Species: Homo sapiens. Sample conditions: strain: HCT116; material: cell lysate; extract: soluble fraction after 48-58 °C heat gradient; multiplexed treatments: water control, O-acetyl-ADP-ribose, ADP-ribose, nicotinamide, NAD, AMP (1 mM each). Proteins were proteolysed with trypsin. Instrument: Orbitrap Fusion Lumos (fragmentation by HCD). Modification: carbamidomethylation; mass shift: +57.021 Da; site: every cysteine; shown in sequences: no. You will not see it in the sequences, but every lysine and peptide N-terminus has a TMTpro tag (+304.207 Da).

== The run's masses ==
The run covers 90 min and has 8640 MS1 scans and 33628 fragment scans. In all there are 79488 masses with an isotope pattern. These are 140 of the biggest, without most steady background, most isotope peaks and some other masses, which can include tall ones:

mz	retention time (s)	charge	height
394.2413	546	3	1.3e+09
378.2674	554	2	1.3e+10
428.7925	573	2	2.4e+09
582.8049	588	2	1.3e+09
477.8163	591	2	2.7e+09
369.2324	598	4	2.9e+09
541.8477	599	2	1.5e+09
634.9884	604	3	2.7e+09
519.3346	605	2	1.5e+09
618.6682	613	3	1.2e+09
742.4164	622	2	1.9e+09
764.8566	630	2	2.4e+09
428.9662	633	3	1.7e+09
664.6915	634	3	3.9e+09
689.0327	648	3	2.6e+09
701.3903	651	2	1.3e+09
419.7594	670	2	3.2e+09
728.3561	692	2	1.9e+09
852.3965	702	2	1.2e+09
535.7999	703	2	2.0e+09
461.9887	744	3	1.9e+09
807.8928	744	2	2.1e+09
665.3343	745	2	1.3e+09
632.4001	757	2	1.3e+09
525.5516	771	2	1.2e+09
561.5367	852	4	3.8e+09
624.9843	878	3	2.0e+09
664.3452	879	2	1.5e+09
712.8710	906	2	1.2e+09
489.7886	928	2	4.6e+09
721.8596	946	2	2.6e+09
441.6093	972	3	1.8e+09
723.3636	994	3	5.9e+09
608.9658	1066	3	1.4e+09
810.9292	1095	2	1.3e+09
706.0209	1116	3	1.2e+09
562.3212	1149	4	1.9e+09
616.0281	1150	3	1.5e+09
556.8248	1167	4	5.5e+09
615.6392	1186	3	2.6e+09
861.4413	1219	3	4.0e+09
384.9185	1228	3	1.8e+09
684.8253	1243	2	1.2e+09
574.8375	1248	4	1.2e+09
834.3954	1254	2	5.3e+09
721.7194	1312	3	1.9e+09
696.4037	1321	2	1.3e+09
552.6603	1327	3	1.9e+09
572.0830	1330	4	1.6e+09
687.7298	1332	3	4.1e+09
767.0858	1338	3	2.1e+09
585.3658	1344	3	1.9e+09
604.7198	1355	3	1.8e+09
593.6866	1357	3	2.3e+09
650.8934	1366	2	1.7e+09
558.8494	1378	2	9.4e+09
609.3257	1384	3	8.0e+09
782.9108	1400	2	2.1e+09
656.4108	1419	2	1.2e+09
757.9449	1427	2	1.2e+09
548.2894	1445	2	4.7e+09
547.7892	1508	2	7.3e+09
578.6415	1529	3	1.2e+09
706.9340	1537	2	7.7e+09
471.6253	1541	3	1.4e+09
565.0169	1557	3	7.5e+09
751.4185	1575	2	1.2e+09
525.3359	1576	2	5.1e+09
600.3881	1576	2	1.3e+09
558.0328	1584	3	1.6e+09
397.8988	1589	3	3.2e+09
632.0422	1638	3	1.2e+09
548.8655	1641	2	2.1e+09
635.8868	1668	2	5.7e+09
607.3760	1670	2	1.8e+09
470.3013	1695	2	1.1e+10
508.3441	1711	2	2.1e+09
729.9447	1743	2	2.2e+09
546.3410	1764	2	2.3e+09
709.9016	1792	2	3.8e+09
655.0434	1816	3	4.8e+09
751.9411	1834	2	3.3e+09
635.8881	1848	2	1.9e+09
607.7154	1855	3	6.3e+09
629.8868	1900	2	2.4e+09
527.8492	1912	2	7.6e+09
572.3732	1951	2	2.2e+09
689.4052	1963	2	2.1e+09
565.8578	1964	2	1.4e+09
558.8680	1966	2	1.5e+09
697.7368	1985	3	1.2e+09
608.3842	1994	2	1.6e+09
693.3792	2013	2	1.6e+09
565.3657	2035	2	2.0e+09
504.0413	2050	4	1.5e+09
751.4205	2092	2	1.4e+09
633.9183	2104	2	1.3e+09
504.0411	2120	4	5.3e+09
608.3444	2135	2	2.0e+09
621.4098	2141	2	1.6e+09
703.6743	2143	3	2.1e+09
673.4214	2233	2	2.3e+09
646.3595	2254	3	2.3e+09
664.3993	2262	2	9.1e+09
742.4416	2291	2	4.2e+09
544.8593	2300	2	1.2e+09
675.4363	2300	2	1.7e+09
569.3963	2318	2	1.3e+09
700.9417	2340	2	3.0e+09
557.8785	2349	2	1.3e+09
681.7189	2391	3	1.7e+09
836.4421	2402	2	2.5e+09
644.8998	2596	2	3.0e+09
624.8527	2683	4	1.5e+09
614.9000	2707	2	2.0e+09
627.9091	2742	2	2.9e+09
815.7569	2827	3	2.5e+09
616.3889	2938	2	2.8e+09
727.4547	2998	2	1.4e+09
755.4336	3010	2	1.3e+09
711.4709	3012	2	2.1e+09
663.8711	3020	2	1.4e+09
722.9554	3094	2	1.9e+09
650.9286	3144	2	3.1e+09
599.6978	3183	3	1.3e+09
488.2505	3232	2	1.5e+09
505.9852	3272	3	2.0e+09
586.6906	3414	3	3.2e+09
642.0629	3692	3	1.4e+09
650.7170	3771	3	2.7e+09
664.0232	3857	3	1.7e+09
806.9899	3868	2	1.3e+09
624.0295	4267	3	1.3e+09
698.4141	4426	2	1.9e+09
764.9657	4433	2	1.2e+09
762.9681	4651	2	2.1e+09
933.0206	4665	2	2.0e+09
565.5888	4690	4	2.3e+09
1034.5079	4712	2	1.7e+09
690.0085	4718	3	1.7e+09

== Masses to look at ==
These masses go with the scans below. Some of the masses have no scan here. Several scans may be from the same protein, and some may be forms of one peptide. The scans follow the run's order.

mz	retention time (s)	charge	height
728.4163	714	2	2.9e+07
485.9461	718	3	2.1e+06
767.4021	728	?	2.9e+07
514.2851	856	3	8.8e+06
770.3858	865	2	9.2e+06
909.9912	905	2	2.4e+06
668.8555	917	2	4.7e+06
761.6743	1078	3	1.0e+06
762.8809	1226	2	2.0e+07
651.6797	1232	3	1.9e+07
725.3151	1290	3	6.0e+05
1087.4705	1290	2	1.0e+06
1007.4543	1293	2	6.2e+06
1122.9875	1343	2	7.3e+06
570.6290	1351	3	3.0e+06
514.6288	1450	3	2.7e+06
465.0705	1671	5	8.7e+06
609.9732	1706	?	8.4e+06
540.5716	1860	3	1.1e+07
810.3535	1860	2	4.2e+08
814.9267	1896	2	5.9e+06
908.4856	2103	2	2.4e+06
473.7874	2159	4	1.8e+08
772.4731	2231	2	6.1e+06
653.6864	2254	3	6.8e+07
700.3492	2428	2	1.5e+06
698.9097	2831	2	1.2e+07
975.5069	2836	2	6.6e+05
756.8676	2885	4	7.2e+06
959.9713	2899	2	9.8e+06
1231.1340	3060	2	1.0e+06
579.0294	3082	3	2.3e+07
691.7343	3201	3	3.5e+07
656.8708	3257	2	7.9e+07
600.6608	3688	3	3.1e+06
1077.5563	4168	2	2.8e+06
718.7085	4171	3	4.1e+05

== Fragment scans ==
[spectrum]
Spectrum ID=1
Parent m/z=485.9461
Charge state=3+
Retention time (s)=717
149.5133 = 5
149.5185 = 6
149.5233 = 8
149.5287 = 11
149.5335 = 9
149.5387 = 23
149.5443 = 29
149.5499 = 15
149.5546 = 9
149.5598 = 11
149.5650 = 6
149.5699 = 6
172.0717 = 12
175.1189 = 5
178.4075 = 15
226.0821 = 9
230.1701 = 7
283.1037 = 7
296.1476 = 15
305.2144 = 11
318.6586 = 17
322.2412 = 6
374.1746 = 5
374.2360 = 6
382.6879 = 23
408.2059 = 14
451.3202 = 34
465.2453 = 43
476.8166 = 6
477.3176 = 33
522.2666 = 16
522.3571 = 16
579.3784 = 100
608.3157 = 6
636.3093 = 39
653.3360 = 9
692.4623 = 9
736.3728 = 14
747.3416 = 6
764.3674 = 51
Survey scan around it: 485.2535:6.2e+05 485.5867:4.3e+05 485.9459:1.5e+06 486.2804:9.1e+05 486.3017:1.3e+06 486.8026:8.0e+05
Candidate: CGNQIGAK
Est. probability: 99%
From: Tubulin beta-4B chain (TUBB4B, P68371) (or a close relative)
Assigned peaks:
ion	m/z
internal GN	172.07
tag ion	305.21
y1	451.32
b1	465.25
b2	522.27
y2	522.36
y3	579.38
a3	608.32
b3	636.31
y4	692.46
a4	736.37
b4-NH3	747.34
b4	764.37

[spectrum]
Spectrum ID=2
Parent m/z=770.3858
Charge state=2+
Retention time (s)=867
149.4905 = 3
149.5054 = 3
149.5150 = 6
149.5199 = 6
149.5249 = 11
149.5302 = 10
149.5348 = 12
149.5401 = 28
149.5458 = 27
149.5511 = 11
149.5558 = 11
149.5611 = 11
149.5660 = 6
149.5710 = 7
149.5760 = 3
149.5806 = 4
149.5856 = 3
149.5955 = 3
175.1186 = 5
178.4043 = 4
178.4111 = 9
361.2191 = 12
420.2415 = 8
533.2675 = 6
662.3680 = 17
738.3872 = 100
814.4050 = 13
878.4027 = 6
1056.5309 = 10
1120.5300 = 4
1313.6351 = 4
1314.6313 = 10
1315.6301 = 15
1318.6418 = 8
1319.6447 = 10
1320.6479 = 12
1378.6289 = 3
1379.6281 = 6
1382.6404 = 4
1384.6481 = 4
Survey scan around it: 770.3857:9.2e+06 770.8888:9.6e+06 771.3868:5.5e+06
Candidate: DLEPGTM(ox)DSVR
Est. probability: 50%
Other contenders: DLEP(ox)GTMDSVR (confidence 10%); anything else (confidence 40%)
The peaks do not settle the modification site.
From: Tubulin beta-4B chain (TUBB4B, P68371) (or a close relative), if the peptide is right
Assigned peaks, taking the likeliest candidate:
ion	m/z
y1	175.12
y3	361.22
b1	420.24
b3	662.37
precursor-CH4SO²⁺	738.39
y8-CH4SO	814.41
y8	878.40
y10-CH4SO	1056.53
y10	1120.53

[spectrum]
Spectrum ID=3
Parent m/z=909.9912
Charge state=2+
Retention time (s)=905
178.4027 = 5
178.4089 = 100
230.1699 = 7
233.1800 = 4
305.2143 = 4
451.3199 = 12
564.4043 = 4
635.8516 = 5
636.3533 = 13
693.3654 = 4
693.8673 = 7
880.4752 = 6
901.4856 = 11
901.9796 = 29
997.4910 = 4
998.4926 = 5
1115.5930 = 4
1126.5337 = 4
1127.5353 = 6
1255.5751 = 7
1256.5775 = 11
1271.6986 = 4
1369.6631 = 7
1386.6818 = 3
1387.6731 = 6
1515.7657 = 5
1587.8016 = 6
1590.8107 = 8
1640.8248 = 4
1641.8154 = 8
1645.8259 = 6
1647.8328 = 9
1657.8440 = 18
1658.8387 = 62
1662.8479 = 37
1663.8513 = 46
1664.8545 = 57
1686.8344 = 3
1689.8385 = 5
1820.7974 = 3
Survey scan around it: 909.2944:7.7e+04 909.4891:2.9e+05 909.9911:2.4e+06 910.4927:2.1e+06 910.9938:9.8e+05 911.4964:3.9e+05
Candidate: EDRYEEEIK
Est. probability: 90%
From: Tropomyosin alpha-1 chain (TPM1, P09493)
Assigned peaks:
ion	m/z
tag ion	305.21
y1	451.32
y2	564.40
y7²⁺	635.85
y8²⁺	693.37
y8²⁺ M+1	693.87
b5	997.49
b5 M+1	998.49
b6	1126.53
b7	1255.58

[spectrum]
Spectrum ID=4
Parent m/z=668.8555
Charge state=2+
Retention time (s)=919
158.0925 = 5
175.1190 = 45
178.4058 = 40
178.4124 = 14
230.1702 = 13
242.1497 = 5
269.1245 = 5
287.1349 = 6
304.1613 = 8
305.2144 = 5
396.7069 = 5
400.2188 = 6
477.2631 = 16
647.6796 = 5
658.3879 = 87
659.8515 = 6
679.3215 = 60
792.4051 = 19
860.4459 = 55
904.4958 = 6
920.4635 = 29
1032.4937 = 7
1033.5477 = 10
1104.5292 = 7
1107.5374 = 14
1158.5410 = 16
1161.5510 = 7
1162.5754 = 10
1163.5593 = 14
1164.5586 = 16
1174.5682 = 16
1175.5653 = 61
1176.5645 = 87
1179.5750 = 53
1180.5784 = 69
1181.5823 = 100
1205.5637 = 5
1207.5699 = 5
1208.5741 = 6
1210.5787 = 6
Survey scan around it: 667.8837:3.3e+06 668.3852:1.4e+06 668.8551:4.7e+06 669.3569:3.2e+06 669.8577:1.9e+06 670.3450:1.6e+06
Candidate: GDSDLQLER
Est. probability: 99%
From: Tubulin beta-4B chain (TUBB4B, P68371) (or a close relative)
Assigned peaks:
ion	m/z
y1-NH3	158.09
y1	175.12
y2-NH3	287.13
y2	304.16
tag ion	305.21
y3-NH3	400.22
b2	477.26
y5	658.39
precursor-H2O²⁺	659.85
b4	679.32
b5	792.41
y7	860.45
b6	920.46
b7	1033.55

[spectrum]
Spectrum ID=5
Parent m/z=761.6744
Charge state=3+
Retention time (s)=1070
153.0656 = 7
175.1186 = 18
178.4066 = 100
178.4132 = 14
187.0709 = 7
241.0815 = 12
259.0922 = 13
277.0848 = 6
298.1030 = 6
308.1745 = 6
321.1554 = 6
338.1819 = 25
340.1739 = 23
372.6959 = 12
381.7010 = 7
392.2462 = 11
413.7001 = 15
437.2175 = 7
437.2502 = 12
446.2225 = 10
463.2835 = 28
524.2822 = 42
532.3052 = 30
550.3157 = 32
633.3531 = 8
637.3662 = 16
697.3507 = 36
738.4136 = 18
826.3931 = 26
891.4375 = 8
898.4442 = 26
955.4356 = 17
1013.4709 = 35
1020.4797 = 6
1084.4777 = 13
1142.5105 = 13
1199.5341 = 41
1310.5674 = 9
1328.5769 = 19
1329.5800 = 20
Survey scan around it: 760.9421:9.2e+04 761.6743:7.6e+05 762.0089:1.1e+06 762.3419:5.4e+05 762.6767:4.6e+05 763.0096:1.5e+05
Candidate: SASM(ox)EEEGEDCTLSVYR
Est. probability: 99%
From: Leucine zipper protein 1 (LUZP1, Q86V48)
Assigned peaks:
ion	m/z
y1	175.12
internal EG	187.07
internal EE-H2O	241.08
internal EE	259.09
internal M(ox)E	277.08
y2-NH3	321.16
y2	338.18
b1	392.25
y3	437.25
b2	463.28
y4	524.28
b3-H2O	532.31
b3	550.32
b4-CH4SO	633.35
y5	637.37
b4	697.35
y6	738.41
b5	826.39
b6-CH4SO	891.44
y7	898.44
b6	955.44
y8	1013.47
b7-CH4SO	1020.48
b7	1084.48
y9	1142.51
y10	1199.53
y11-H2O	1310.57
y11	1328.58
y11 M+1	1329.58

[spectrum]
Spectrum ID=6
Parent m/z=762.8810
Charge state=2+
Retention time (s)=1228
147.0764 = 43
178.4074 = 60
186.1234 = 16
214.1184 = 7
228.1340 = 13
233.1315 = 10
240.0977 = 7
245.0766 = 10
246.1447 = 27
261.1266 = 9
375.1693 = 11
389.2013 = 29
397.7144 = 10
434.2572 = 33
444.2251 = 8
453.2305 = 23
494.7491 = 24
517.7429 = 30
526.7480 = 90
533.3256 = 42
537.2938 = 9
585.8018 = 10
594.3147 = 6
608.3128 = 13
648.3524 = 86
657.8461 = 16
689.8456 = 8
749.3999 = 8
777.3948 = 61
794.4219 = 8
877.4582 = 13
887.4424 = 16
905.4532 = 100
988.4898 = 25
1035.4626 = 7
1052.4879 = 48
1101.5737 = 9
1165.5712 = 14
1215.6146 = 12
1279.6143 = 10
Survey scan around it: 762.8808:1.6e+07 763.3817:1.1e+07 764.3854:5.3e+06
Candidate: EVDEQM(ox)LNVQ
Est. probability: 99%
From: Tubulin beta-4B chain (TUBB4B, P68371) (or a close relative)
Assigned peaks:
ion	m/z
y1	147.08
internal NV-CO	186.12
internal NV	214.12
y2-H2O	228.13
internal M(ox)L-CO	233.13
internal DE	245.08
y2	246.14
internal M(ox)L	261.13
internal M(ox)LN	375.17
b1	434.26
b2	533.33
b3	648.35
a4	749.40
b4	777.39
a5	877.46
b5-H2O	887.44
b5	905.45
b6-CH4SO	988.49
b6-NH3	1035.46
b6	1052.49
b7-CH4SO	1101.57
b7	1165.57
b8-CH4SO	1215.61
b8	1279.61

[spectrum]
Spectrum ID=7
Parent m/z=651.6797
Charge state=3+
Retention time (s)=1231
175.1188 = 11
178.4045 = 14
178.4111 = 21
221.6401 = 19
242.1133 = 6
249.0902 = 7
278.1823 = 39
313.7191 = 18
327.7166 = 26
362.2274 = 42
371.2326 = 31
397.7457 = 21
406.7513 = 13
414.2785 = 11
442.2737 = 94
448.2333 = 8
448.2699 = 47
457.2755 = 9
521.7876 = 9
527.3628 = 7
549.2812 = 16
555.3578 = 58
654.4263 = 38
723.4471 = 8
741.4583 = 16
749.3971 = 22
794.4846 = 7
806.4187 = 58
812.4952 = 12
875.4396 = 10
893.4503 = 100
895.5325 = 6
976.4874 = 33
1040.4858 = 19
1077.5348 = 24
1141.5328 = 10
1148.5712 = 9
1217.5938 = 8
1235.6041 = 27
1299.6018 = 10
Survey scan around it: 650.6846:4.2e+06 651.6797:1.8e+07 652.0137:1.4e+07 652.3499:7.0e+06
Candidate: HLVSATM(ox)SGVTTCLR
Est. probability: 99%
From: Tubulin beta-4B chain (TUBB4B, P68371) (or a close relative)
Assigned peaks:
ion	m/z
y1	175.12
b1²⁺	221.64
internal TM(ox)	249.09
b2²⁺	278.18
b3²⁺	327.72
b4-H2O²⁺	362.23
b4²⁺	371.23
b5-H2O²⁺	397.75
b5²⁺	406.75
a1	414.28
b1	442.27
y3	448.23
b6-H2O²⁺	448.27
b6²⁺	457.28
b7-H2O²⁺	521.79
a2	527.36
y4	549.28
b2	555.36
b3	654.43
b4-H2O	723.45
b4	741.46
y6	749.40
b5-H2O	794.48
y7	806.42
b5	812.50
y8-H2O	875.44
y8	893.45
b6-H2O	895.53
y9-CH4SO	976.49
y9	1040.49
y10-CH4SO	1077.53
y10	1141.53
y11-CH4SO	1148.57
y12-CH4SO	1235.60
y12	1299.60

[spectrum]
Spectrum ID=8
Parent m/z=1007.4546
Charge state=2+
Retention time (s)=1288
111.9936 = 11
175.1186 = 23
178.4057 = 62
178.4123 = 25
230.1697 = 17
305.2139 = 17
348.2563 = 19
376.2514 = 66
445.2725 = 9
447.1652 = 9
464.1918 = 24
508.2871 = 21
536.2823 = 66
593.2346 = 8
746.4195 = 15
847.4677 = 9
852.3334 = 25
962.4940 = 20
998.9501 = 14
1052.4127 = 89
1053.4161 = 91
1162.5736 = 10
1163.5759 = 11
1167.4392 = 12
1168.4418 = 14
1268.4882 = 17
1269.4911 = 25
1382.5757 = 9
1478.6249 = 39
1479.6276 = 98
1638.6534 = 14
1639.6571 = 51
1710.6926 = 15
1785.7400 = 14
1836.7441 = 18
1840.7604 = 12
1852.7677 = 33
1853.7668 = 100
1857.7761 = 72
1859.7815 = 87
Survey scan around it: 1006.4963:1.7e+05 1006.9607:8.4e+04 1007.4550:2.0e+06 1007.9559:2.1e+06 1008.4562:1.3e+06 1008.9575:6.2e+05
Candidate: ACPLTDAECVECER
Est. probability: 99%
From: Zinc finger protein 330 (ZNF330, Q9Y3S2)
Assigned peaks:
ion	m/z
y1	175.12
tag ion	305.21
a1	348.26
b1	376.25
y3-NH3	447.17
y3	464.19
a2	508.29
b2	536.28
y4	593.23
b4	746.42
b5	847.47
y6	852.33
b6	962.49
y8	1052.41
y8 M+1	1053.42
b8	1162.57
b8 M+1	1163.58
y9	1167.44
y9 M+1	1168.44
y10	1268.49
y10 M+1	1269.49
y12	1478.62
y13	1638.65

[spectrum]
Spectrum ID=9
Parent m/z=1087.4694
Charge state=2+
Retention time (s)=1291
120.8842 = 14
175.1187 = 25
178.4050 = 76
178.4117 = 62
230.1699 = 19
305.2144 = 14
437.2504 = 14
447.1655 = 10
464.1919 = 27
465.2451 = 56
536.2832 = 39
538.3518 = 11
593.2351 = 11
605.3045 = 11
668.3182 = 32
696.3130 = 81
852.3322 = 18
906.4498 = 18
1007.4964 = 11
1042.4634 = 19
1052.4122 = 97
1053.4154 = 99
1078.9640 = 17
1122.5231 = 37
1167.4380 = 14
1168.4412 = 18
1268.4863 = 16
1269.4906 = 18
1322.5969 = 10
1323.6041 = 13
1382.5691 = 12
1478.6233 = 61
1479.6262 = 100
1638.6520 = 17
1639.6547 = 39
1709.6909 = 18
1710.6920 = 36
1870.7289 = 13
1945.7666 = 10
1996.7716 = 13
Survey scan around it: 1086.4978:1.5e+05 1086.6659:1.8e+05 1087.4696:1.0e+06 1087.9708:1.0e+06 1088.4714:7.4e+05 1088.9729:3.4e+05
Compared with scan 8, the neutral mass is about 160.03 Da heavier. Recurring here: that scan's y3, y4, y6, y8, y9, y10, y12 and y13. Shifted by that mass: that scan's b1 to 536.28 (b2 here), b2 to 696.31 (b3 here), b4 to 906.45 (b5 here), b5 to 1007.50 (b6 here), b6 to 1122.52 (b7 here).
Candidate: CACPLTDAECVECER
Est. probability: 99%
From: Zinc finger protein 330 (ZNF330, Q9Y3S2)
Assigned peaks:
ion	m/z
y1	175.12
tag ion	305.21
a1	437.25
y3-NH3	447.17
y3	464.19
b1	465.25
b2	536.28
y4	593.24
a3	668.32
b3	696.31
y6	852.33
b5	906.45
b6	1007.50
y8	1052.41
y8 M+1	1053.42
precursor-NH3²⁺	1078.96
b7	1122.52
y9	1167.44
y9 M+1	1168.44
y10	1268.49
y10 M+1	1269.49
b9	1322.60
b9 M+1	1323.60
y12	1478.62
y12 M+1	1479.63
y13	1638.65
y14	1709.69
y14 M+1	1710.69

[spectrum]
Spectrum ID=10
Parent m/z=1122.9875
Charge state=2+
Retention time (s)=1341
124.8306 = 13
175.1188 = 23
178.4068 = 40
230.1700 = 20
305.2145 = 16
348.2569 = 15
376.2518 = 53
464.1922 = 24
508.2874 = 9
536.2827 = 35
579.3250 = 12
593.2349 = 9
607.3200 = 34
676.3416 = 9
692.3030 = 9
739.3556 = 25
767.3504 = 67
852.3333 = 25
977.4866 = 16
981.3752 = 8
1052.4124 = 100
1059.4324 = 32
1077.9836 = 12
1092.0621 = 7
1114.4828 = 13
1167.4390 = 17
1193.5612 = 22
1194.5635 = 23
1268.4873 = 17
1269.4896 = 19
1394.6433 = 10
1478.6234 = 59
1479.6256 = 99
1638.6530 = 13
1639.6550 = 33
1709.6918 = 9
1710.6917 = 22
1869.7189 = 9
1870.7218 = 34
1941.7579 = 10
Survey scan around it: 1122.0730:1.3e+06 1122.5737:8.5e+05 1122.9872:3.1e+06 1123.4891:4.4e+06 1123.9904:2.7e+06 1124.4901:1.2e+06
Relative to scan 9, the neutral mass is about 71.04 Da heavier. Shared peaks include that scan's y4, y6, y8, y9, y10, y12, y13 and y14. Shifted by that mass: that scan's b1 to 536.28 (b2 here), b2 to 607.32 (b3 here), b3 to 767.35 (b4 here), b5 to 977.49 (b6 here), b7 to 1193.56 (b8 here).
Candidate: ACACPLTDAECVECER
Est. probability: 99%
From: Zinc finger protein 330 (ZNF330, Q9Y3S2)
Assigned peaks:
ion	m/z
y1	175.12
tag ion	305.21
a1	348.26
b1	376.25
y3	464.19
a2	508.29
b2	536.28
a3	579.33
y4	593.23
b3	607.32
y5	692.30
a4	739.36
b4	767.35
y6	852.33
b6	977.49
y7	981.38
y8	1052.41
precursor-NH3²⁺	1114.48
y9	1167.44
b8	1193.56
b8 M+1	1194.56
y10	1268.49
y10 M+1	1269.49
y12	1478.62
y12 M+1	1479.63
y13	1638.65
y14	1709.69
y15	1869.72

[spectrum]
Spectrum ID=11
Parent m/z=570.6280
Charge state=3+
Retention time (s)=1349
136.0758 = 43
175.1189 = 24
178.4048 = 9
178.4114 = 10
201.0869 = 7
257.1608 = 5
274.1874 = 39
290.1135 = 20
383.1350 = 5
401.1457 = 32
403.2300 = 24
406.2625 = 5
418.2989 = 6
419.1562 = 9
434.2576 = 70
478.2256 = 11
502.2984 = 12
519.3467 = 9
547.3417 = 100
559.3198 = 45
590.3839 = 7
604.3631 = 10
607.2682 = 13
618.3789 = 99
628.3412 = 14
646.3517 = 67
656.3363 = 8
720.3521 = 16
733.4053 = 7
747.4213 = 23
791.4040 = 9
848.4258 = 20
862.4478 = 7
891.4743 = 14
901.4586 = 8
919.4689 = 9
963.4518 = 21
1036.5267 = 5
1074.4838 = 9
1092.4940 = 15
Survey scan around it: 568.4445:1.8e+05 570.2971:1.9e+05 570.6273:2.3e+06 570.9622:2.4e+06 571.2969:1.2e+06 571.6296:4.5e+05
Candidate: ELAEDGYS(-h2o)GVEVR
Est. probability: 75%
Other contenders: anything else (confidence 25%)
From: Small ribosomal subunit protein uS3 (RPS3, P23396), if the peptide is right
Assigned peaks:
ion	m/z
imm(Y)	136.08
y1	175.12
internal AE	201.09
y2-NH3	257.16
y2	274.19
internal GYS(-h2o)	290.11
y3	403.23
a1	406.26
b1	434.26
y4	502.30
a2	519.35
b2	547.34
y5	559.32
a3	590.38
b3	618.38
y6	628.34
b4	747.42
y7	791.40
y8	848.43
b5	862.45
a6	891.47
b6-H2O	901.46
b6	919.47
y9	963.45
y10-H2O	1074.48
y10	1092.49

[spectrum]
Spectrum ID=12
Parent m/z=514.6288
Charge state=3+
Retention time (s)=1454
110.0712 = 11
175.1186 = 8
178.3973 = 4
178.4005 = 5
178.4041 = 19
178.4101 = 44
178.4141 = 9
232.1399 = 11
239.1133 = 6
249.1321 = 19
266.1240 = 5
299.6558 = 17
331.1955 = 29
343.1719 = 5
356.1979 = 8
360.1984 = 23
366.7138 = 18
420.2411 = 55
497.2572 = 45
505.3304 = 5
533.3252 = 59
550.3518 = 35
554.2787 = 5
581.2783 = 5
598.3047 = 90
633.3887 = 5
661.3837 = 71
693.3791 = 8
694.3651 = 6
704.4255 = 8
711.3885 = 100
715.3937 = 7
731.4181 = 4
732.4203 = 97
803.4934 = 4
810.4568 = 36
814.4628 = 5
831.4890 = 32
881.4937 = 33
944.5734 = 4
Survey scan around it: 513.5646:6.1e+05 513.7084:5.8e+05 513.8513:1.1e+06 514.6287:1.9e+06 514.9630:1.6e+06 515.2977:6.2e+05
Candidate: DLQAVLTHQGR
Est. probability: 99%
From: Ubiquitin carboxyl-terminal hydrolase 14 (USP14, P54578)
Assigned peaks:
ion	m/z
imm(H)	110.07
y1	175.12
y2	232.14
internal TH	239.11
y4²⁺	249.13
internal HQ	266.12
y5²⁺	299.66
y3-NH3	343.17
y6²⁺	356.20
y3	360.20
b1	420.24
y4	497.26
a2	505.33
b2	533.33
y5-NH3	581.28
y5	598.30
a3	633.39
b3	661.38
y6-H2O	693.38
y6-NH3	694.37
a4	704.43
y6	711.39
b4-NH3	715.39
b4	732.42
a5	803.49
y7	810.46
b5-NH3	814.46
b5	831.49
y8	881.49
b6	944.57

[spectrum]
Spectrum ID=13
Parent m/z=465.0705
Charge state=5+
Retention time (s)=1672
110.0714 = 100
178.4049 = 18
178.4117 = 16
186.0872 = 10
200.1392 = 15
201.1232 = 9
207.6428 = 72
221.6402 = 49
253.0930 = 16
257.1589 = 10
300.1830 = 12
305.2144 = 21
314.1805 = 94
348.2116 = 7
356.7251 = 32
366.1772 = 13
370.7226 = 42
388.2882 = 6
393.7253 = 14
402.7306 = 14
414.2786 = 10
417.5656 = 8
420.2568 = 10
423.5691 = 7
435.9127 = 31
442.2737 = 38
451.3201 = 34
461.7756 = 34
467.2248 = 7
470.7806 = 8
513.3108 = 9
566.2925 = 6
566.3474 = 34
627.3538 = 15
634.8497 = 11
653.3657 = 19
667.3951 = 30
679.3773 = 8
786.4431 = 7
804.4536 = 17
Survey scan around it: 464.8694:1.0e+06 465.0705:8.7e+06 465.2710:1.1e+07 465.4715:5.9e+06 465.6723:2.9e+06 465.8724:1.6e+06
Candidate: HANIVTLHDIVHTDK
Est. probability: 99%
From: Cyclin-dependent kinase 17 (CDK17, Q00537)
Assigned peaks:
ion	m/z
imm(H)	110.07
internal AN	186.09
internal VT	201.12
b1²⁺	221.64
internal HD	253.09
b2²⁺	257.16
tag ion	305.21
b3²⁺	314.18
internal LHD	366.18
b4²⁺	370.72
y4-H2O²⁺	393.73
y4²⁺	402.73
a1	414.28
b5²⁺	420.26
y8³⁺	423.57
b9³⁺	435.91
b1	442.27
y1	451.32
b6-H2O²⁺	461.78
internal TLHD	467.22
b6²⁺	470.78
b2	513.31
y2	566.35
b3	627.35
y8²⁺	634.85
b9²⁺	653.37
y3	667.40
y4-H2O	786.44
y4	804.45

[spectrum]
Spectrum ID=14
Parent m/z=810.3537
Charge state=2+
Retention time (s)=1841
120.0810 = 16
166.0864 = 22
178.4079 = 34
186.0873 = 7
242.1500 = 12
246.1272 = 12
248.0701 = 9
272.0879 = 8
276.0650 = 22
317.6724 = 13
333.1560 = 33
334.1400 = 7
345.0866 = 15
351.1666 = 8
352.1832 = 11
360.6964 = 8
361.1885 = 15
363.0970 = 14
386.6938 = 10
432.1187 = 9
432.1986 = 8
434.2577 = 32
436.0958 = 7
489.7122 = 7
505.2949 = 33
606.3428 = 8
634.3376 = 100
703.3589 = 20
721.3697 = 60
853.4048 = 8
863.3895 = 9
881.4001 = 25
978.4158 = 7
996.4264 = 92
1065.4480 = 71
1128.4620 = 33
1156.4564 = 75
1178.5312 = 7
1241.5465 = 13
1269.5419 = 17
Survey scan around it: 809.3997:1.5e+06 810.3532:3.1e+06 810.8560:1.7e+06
Candidate: EAESCDCLQGF
Est. probability: 99%
From: Tubulin beta-4B chain (TUBB4B, P68371) (or a close relative)
Assigned peaks:
ion	m/z
imm(F)	120.08
y1	166.09
internal QG	186.09
internal LQ	242.15
internal SC	248.07
internal CD	276.07
y3-H2O	333.16
y3-NH3	334.14
internal SCD-H2O	345.09
y3	351.17
internal SCD	363.10
b1	434.26
internal CDC	436.10
b2	505.29
a3	606.34
b3	634.34
b4-H2O	703.36
b4	721.37
a5	853.40
b5-H2O	863.39
b5	881.40
b6-H2O	978.42
b6	996.43
a7	1128.46
b7	1156.46
a8	1241.55
b8	1269.54

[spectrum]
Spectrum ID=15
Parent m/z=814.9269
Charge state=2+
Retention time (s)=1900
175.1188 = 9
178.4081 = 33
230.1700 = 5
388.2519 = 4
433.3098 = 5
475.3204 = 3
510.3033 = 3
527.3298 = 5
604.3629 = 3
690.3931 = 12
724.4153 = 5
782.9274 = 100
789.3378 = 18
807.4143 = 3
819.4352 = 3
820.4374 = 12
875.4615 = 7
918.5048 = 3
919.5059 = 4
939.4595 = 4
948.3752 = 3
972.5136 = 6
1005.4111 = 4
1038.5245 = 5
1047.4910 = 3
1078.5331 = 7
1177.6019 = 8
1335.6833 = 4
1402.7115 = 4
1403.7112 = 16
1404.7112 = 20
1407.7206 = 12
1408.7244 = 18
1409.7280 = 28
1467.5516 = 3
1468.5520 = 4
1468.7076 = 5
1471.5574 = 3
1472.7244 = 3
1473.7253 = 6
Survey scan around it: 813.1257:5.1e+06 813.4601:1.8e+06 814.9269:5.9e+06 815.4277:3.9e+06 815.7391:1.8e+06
Candidate: M(ox)VCVEYPGVVR
Est. probability: 90%
From: General transcription factor 3C polypeptide 5 (GTF3C5, Q9Y5Q8)
Assigned peaks:
ion	m/z
y1	175.12
y5-NH3	510.30
y5	527.33
y6	690.39
precursor-CH4SO²⁺	782.93
y7	819.44
b5-CH4SO	875.46
y8	918.50
b5	939.46
b6-CH4SO	1038.52
y9	1078.53
y10	1177.60

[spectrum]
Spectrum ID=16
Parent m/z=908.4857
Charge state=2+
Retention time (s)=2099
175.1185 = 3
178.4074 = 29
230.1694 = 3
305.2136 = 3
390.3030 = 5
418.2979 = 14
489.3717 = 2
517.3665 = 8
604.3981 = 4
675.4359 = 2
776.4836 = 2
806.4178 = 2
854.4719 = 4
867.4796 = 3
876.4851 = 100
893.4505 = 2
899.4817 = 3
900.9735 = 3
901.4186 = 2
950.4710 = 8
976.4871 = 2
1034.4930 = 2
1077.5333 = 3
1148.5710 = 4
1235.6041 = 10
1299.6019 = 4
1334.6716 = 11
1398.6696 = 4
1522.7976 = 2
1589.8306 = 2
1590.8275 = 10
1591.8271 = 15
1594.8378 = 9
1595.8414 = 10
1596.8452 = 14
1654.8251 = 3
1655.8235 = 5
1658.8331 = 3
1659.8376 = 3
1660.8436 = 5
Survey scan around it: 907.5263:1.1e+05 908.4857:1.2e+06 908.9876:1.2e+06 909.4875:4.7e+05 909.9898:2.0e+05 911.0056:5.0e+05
Relative to scan 7, the neutral mass is about 137.06 Da lighter. The peaks in common include that scan's y1, y7, y8 and y12. Shifted by that mass: that scan's b2 to 418.30 (b1 here), b3 to 517.37 (b2 here), b4 to 604.40 (b3 here), b5 to 675.44 (b4 here).
Candidate: LVSATM(ox)SGVTTCLR
Est. probability: 99%
From: Tubulin beta-4B chain (TUBB4B, P68371) (or a close relative)
Assigned peaks:
ion	m/z
y1	175.12
tag ion	305.21
a1	390.30
b1	418.30
a2	489.37
b2	517.37
b3	604.40
b4	675.44
b5	776.48
y7	806.42
precursor-CH4SO²⁺	876.49
y8	893.45
precursor-H2O²⁺	899.48
y9-CH4SO	976.49
y10-CH4SO	1077.53
y11-CH4SO	1148.57
y12-CH4SO	1235.60
y12	1299.60
y13-CH4SO	1334.67
y13	1398.67

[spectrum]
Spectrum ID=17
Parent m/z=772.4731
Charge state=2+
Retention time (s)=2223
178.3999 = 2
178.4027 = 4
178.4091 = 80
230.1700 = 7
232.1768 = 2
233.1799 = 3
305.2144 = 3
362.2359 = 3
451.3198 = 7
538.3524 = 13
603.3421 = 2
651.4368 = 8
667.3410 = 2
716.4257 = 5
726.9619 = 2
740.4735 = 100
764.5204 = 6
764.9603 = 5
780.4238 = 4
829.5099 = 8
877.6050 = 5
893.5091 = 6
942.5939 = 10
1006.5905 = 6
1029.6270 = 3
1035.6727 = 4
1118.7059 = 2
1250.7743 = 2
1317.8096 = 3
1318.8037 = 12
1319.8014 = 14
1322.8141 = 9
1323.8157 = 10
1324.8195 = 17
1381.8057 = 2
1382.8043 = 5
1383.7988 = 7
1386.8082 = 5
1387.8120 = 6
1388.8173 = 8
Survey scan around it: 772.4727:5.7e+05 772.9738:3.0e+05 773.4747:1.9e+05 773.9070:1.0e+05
Candidate: GM(ox)GTLLISK
Est. probability: 50%
Other contenders: GM(ox)GTLLLSK (confidence 50%)
Mass alone cannot separate the I and L versions.
From: Tubulin beta-4B chain (TUBB4B, P68371) (or a close relative)
Assigned peaks, taking the likeliest candidate:
ion	m/z
tag ion	305.21
b1	362.24
y1	451.32
y2	538.35
b4-CH4SO	603.34
y3	651.44
b4	667.34
b5-CH4SO	716.43
precursor-CH4SO²⁺	740.47
y4	764.52
b5	780.42
b6-CH4SO	829.51
y5	877.61
b6	893.51
b7-CH4SO	942.59
b7	1006.59
b8-CH4SO	1029.63
y7	1035.67
y8-CH4SO	1118.71

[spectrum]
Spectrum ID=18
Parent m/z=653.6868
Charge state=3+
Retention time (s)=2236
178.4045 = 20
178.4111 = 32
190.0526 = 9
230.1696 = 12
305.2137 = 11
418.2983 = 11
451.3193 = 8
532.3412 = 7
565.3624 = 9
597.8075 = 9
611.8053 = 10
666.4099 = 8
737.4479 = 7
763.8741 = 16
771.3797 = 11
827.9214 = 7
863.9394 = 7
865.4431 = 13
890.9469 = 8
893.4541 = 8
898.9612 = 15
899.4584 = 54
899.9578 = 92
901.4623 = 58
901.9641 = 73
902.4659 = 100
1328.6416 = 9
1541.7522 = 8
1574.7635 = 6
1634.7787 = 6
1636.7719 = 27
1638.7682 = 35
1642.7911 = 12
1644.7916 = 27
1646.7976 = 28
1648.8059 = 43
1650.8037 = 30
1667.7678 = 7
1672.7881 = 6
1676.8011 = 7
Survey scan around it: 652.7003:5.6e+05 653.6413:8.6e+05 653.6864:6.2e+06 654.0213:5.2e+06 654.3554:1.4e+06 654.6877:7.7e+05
Candidate: INVYYNEATGGK with a sodium ion in place of a proton (+21.982 Da) (unlocalised)
Est. probability: 40%
Other contenders: anything else (confidence 60%)
From: Tubulin beta-4B chain (TUBB4B, P68371), if the peptide is right
Assigned peaks:
ion	m/z
tag ion	305.21
b1	418.30
y1	451.32
b2	532.34
y3	565.36
y4	666.41
y5	737.45
y11²⁺	771.38
y9	1328.64
y11	1541.75

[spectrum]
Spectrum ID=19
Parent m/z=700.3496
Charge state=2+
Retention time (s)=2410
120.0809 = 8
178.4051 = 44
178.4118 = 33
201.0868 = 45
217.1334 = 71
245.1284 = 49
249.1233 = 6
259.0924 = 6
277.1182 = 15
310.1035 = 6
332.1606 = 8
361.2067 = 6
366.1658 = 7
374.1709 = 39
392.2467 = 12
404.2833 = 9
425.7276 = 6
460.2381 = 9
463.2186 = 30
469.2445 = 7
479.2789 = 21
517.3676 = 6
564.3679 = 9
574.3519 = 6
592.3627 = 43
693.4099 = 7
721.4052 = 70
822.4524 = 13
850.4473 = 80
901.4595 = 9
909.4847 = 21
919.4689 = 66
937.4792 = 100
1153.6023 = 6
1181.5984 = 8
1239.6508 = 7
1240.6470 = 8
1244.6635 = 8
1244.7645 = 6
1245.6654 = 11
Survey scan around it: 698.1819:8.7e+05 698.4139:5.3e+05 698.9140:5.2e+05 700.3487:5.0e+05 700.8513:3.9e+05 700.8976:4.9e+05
Candidate: SSLEESPFEA
Est. probability: 99%
From: Magnesium-dependent phosphatase 1 (MDP1, Q86V88)
Assigned peaks:
ion	m/z
imm(F)	120.08
y2-H2O	201.09
internal PF-CO	217.13
internal PF	245.13
internal FE-CO	249.12
internal EE	259.09
internal FE	277.12
internal SPF	332.16
y3	366.17
internal PFE	374.17
b1	392.25
y4	463.22
b2	479.28
a3	564.37
b3-H2O	574.35
b3	592.36
a4	693.41
b4	721.41
a5	822.45
b5	850.45
a6	909.48
b6-H2O	919.47
b6	937.48
a8	1153.60
b8	1181.60

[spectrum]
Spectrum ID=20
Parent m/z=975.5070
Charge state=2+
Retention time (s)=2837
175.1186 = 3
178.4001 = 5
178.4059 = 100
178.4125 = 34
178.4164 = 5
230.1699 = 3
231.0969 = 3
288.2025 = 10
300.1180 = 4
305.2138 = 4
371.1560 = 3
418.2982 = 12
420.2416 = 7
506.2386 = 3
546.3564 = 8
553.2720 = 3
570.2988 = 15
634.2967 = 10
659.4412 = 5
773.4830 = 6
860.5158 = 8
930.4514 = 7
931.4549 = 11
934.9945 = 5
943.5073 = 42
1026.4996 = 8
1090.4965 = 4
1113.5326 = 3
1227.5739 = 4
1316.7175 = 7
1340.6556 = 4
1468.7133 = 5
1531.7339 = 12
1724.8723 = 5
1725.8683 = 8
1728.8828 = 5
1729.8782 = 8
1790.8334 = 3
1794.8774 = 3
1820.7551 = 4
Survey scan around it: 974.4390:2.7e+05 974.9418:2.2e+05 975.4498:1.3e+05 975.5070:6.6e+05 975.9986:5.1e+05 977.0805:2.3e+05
Candidate: LQINSPPFDQPM(ox)SR
Est. probability: 99%
From: Cyclin-dependent kinase 17 (CDK17, Q00537)
Assigned peaks:
ion	m/z
y1	175.12
tag ion	305.21
b1	418.30
y4	506.24
b2	546.36
y5-CH4SO	570.30
y5	634.30
b3	659.44
b4	773.48
b5	860.52
precursor-CH4SO²⁺	943.51
y9-CH4SO	1026.50
y9	1090.50
y10-CH4SO	1113.53
y11-CH4SO	1227.57
b9	1316.72
y12-CH4SO	1340.66
y13-CH4SO	1468.71

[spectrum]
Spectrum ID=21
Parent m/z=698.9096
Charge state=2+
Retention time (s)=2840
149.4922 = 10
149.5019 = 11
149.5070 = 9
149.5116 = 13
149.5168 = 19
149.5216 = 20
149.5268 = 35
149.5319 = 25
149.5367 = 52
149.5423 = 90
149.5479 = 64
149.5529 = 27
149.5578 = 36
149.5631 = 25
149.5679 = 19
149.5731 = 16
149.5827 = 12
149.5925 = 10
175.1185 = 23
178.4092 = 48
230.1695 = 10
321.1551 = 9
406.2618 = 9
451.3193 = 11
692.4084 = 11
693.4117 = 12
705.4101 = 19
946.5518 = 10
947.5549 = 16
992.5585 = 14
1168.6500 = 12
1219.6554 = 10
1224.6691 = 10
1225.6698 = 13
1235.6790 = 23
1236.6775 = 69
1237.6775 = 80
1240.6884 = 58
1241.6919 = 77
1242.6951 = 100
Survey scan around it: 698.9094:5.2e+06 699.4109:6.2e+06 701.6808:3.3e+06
Candidate: TLGELQLYR
Est. probability: 90%
From: NGFI-A-binding protein 2 (NAB2, Q15742) (or a close relative)
Assigned peaks:
ion	m/z
y1	175.12
y2-NH3	321.16
b1	406.26
y5	692.41
b4	705.41
b6	946.55

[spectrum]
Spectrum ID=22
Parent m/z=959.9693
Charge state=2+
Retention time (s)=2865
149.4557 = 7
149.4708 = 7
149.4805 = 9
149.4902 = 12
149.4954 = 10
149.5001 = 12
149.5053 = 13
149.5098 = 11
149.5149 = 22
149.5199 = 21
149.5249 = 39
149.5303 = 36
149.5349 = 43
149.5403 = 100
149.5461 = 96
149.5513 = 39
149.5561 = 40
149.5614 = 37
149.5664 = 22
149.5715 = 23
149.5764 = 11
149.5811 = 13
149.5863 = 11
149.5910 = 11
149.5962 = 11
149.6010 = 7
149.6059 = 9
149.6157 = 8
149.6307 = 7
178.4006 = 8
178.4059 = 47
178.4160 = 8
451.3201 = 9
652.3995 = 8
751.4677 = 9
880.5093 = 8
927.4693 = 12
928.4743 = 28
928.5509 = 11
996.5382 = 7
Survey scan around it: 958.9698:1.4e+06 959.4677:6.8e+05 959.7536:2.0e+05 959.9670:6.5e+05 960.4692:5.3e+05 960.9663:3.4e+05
Candidate: TVFVEDM(ox)TEEQLAS
Est. probability: 30%
Other contenders: anything else (confidence 70%)
From: Ubiquitin carboxyl-terminal hydrolase 14 (USP14, P54578), if the peptide is right
Assigned peaks:
ion	m/z
b3	652.40
b4	751.47
b5	880.51

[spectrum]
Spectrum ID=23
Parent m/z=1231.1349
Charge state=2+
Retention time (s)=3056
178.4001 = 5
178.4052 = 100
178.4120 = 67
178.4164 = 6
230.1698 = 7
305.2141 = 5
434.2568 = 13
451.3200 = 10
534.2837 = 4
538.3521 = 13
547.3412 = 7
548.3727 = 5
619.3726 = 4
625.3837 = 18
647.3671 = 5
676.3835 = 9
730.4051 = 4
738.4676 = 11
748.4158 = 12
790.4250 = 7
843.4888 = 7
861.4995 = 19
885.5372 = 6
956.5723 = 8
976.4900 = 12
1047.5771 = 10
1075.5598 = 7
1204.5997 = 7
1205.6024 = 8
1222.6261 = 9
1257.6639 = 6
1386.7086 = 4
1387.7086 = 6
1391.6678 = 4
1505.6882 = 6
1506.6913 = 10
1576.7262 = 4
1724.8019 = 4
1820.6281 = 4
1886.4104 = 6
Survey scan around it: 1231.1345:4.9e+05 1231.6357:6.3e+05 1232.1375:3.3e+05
Candidate: ELENGEVEGEDAFLSSK
Est. probability: 99%
From: Leucine zipper protein 1 (LUZP1, Q86V48)
Assigned peaks:
ion	m/z
tag ion	305.21
b1	434.26
y1	451.32
y2	538.35
b2	547.34
y3	625.38
b3	676.38
y4	738.47
b4	790.43
y5	885.54
y6	956.57
b6	976.49
b7	1075.56
b8	1204.60
b8 M+1	1205.60
precursor-NH3²⁺	1222.63
y9	1257.66
y10	1386.71
y10 M+1	1387.71
b11	1505.69
b11 M+1	1506.69
b12	1576.73

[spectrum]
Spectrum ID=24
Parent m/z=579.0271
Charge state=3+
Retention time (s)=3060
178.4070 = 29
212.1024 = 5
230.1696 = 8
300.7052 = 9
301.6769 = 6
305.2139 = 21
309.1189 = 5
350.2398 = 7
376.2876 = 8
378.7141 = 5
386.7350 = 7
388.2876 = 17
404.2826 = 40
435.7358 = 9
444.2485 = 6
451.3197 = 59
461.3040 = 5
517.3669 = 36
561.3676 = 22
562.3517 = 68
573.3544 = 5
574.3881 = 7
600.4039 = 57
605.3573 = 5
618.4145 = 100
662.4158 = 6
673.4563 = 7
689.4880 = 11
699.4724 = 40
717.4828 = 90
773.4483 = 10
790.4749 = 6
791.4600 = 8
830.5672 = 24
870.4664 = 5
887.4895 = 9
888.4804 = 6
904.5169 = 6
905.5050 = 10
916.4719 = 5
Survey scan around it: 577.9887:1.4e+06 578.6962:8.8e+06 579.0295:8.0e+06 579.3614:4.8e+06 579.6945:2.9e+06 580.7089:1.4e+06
Candidate: VLTVIN(-nh3)QTQK
Est. probability: 55%
Other contenders: VLTVINQ(-nh3)TQK (confidence 15%); anything else (confidence 30%)
The peaks do not settle the modification site.
From: Large ribosomal subunit protein uL29 (RPL35, P42766), if the peptide is right
Assigned peaks, taking the likeliest candidate:
ion	m/z
tag ion	305.21
a1	376.29
b1	404.28
y5-H2O²⁺	444.25
y1	451.32
b2	517.37
y2-H2O	561.37
y2-NH3	562.35
precursor-NH3³⁺	573.35
b3-H2O	600.40
b3	618.41
y3-H2O	662.42
a4	689.49
b4-H2O	699.47
b4	717.48
y4-H2O	790.47
y4-NH3	791.46
b5	830.57
y5-H2O	887.49
y5-NH3	888.48
y5	905.51

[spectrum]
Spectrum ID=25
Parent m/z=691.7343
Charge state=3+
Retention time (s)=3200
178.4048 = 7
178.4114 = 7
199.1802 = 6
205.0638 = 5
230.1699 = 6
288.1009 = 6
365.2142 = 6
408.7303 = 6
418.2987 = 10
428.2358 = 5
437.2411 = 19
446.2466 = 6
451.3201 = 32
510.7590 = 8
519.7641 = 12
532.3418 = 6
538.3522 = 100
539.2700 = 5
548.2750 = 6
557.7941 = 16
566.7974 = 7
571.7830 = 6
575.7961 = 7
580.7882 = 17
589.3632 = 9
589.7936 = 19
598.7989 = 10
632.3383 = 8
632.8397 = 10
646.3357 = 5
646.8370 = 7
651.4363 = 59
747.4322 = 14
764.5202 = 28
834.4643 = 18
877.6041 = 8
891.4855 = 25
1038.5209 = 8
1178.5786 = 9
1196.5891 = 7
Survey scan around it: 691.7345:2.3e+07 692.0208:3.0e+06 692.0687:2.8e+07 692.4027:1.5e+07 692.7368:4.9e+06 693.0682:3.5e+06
Candidate: LGGGTGSGM(ox)GTLLISK
Est. probability: 50%
Other contenders: LGGGTGSGM(ox)GTLLLSK (confidence 50%)
Mass alone cannot separate the I and L versions.
From: Tubulin beta-4B chain (TUBB4B, P68371) (or a close relative)
Assigned peaks, taking the likeliest candidate:
ion	m/z
internal GM(ox)	205.06
b1	418.30
y1	451.32
b3	532.34
y2	538.35
b4	589.36
y3	651.44
b6	747.43
y4	764.52
b7	834.46
y5	877.60
b8	891.49
b9	1038.52
b11-H2O	1178.58
b11	1196.59

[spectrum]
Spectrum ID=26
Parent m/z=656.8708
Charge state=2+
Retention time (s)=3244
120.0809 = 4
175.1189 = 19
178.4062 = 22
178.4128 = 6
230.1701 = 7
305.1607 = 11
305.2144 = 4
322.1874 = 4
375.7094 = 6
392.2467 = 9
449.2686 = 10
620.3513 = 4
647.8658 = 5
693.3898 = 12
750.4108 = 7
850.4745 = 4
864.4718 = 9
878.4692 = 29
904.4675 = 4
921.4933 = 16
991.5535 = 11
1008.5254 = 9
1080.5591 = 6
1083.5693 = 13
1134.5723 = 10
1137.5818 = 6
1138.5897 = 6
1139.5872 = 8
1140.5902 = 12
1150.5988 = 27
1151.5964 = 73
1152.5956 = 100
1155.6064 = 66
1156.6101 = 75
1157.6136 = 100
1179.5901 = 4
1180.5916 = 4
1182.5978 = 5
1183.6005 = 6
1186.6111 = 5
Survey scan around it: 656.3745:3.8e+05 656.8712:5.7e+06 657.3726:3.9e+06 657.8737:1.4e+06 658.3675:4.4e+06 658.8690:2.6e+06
Candidate: SGPFGQIFR
Est. probability: 50%
Other contenders: SGPFGQLFR (confidence 50%)
Mass alone cannot separate the I and L versions.
From: Tubulin beta-4B chain (TUBB4B, P68371) (or a close relative)
Assigned peaks, taking the likeliest candidate:
ion	m/z
imm(F)	120.08
y1	175.12
y2-NH3	305.16
tag ion	305.21
y2	322.19
b1	392.25
b2	449.27
y5	620.35
precursor-H2O²⁺	647.87
b4	693.39
b5	750.41
a6	850.47
y7	864.47
b6	878.47
y8-NH3	904.47
y8	921.49
b7	991.55

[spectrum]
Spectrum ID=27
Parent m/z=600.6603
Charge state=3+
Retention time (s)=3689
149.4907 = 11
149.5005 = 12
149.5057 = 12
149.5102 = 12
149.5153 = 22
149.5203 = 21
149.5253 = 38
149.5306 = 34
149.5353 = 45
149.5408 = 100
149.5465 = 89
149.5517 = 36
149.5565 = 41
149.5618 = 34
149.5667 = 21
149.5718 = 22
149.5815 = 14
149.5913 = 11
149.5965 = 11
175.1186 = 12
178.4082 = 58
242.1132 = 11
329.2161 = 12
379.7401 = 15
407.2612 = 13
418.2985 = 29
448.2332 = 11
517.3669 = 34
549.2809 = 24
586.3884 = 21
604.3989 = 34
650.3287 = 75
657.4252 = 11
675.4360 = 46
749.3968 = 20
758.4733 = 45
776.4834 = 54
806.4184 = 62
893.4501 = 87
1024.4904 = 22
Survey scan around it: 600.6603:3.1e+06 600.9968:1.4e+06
Relative to scan 16, the neutral mass is about 16.00 Da lighter. Shared peaks include that scan's b1, b2, b3, b4, b5, y1, y7 and y8.
Candidate: LVSATMSGVTTCLR
Est. probability: 99%
From: Tubulin beta-4B chain (TUBB4B, P68371) (or a close relative)
Assigned peaks:
ion	m/z
y1	175.12
b1	418.30
y3	448.23
b2	517.37
y4	549.28
b3-H2O	586.39
b3	604.40
y5	650.33
b4-H2O	657.43
b4	675.44
y6	749.40
b5-H2O	758.47
b5	776.48
y7	806.42
y8	893.45
y9	1024.49

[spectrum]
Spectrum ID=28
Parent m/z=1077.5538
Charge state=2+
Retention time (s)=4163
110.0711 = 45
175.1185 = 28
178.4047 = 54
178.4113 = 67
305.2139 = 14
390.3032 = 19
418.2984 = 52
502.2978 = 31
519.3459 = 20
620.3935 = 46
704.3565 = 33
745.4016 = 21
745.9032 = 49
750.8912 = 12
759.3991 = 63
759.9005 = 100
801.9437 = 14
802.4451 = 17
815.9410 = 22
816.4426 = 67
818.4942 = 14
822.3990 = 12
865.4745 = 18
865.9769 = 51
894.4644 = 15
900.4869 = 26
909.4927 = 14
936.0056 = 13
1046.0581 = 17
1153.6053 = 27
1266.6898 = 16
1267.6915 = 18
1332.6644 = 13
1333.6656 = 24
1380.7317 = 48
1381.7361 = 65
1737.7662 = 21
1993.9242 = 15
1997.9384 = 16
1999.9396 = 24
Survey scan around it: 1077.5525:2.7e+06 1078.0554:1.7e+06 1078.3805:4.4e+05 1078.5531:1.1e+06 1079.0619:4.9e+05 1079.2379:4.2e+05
Candidate: LTTPTYGDLNHLVSATM(ox)
Est. probability: 99%
From: Tubulin beta-4B chain (TUBB4B, P68371) (or a close relative)
Assigned peaks:
ion	m/z
imm(H)	110.07
tag ion	305.21
a1	390.30
b1	418.30
b2	519.35
b3	620.39
b11-NH3²⁺	750.89
b11²⁺	759.40
b11²⁺ M+1	759.90
b12²⁺	815.94
b5	818.49
b13²⁺	865.47
b8	1153.61
b9	1266.69
b9 M+1	1267.69
b10	1380.73
b10 M+1	1381.74

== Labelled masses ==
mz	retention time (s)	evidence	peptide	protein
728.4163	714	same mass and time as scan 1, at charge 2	CGNQIGAK	TUBB4B (or a close relative)
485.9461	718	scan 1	CGNQIGAK	TUBB4B (or a close relative)
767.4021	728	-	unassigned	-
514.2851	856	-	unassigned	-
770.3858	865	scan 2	DLEPGTM(ox)DSVR (only a guess)	TUBB4B (or a close relative), if the peptide is right
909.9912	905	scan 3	EDRYEEEIK	TPM1
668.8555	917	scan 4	GDSDLQLER	TUBB4B (or a close relative)
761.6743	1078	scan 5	SASM(ox)EEEGEDCTLSVYR	LUZP1
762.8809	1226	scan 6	EVDEQM(ox)LNVQ	TUBB4B (or a close relative)
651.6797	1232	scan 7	HLVSATM(ox)SGVTTCLR	TUBB4B (or a close relative)
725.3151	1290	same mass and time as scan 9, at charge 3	CACPLTDAECVECER	ZNF330
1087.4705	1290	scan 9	CACPLTDAECVECER	ZNF330
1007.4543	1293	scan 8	ACPLTDAECVECER	ZNF330
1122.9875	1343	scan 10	ACACPLTDAECVECER	ZNF330
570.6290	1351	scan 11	ELAEDGYS(-h2o)GVEVR (uncertain)	RPS3, if the peptide is right
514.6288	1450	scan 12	DLQAVLTHQGR	USP14
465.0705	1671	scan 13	HANIVTLHDIVHTDK	CDK17
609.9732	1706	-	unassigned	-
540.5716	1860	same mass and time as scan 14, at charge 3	EAESCDCLQGF	TUBB4B (or a close relative)
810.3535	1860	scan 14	EAESCDCLQGF	TUBB4B (or a close relative)
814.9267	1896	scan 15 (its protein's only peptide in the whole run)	M(ox)VCVEYPGVVR	GTF3C5 (rests on one peptide)
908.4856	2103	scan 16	LVSATM(ox)SGVTTCLR	TUBB4B (or a close relative)
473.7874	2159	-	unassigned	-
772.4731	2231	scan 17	GM(ox)GTLLISK (I or L uncertain)	TUBB4B (or a close relative)
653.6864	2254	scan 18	INVYYNEATGGK + a sodium ion in place of a proton (+21.982 Da) (site open) (only a guess)	TUBB4B, if the peptide is right
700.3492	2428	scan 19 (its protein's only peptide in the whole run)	SSLEESPFEA	MDP1 (rests on one peptide)
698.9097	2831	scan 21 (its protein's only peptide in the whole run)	TLGELQLYR	NAB2 (or a close relative) (rests on one peptide)
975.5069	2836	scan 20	LQINSPPFDQPM(ox)SR	CDK17
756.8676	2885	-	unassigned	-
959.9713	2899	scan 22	TVFVEDM(ox)TEEQLAS (only a guess)	USP14, if the peptide is right
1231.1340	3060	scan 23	ELENGEVEGEDAFLSSK	LUZP1
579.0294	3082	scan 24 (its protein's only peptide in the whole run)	VLTVIN(-nh3)QTQK (uncertain)	RPL35, if the peptide is right (rests on one peptide)
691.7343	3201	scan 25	LGGGTGSGM(ox)GTLLISK (I or L uncertain)	TUBB4B (or a close relative)
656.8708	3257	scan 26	SGPFGQIFR (I or L uncertain)	TUBB4B (or a close relative)
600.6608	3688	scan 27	LVSATMSGVTTCLR	TUBB4B (or a close relative)
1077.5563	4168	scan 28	LTTPTYGDLNHLVSATM(ox)	TUBB4B (or a close relative)
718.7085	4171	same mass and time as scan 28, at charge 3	LTTPTYGDLNHLVSATM(ox)	TUBB4B (or a close relative)

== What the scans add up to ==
- Scans 1, 4, 6, 7, 14, 16, 17, 25, 26, 27 and 28: 10 peptides of Tubulin beta-4B chain (TUBB4B, P68371). These scans cover residues 12-19, 38-46, 78-86, 123-133, 139-154, 217-241 and 325-334 of its 445 residues. Each could also come from a close relative. Scans 2 and 18 may belong here too.
- Scans 5 and 23: 2 peptides of Leucine zipper protein 1 (LUZP1, Q86V48). These scans cover residues 352-368 and 1021-1037 of its 1076 residues.
- Scans 8, 9 and 10: 3 peptides of Zinc finger protein 330 (ZNF330, Q9Y3S2). These scans cover residues 119-134 of its 320 residues.
- Scans 13 and 20: 2 peptides of Cyclin-dependent kinase 17 (CDK17, Q00537). These scans cover residues 161-174 and 247-261 of its 523 residues.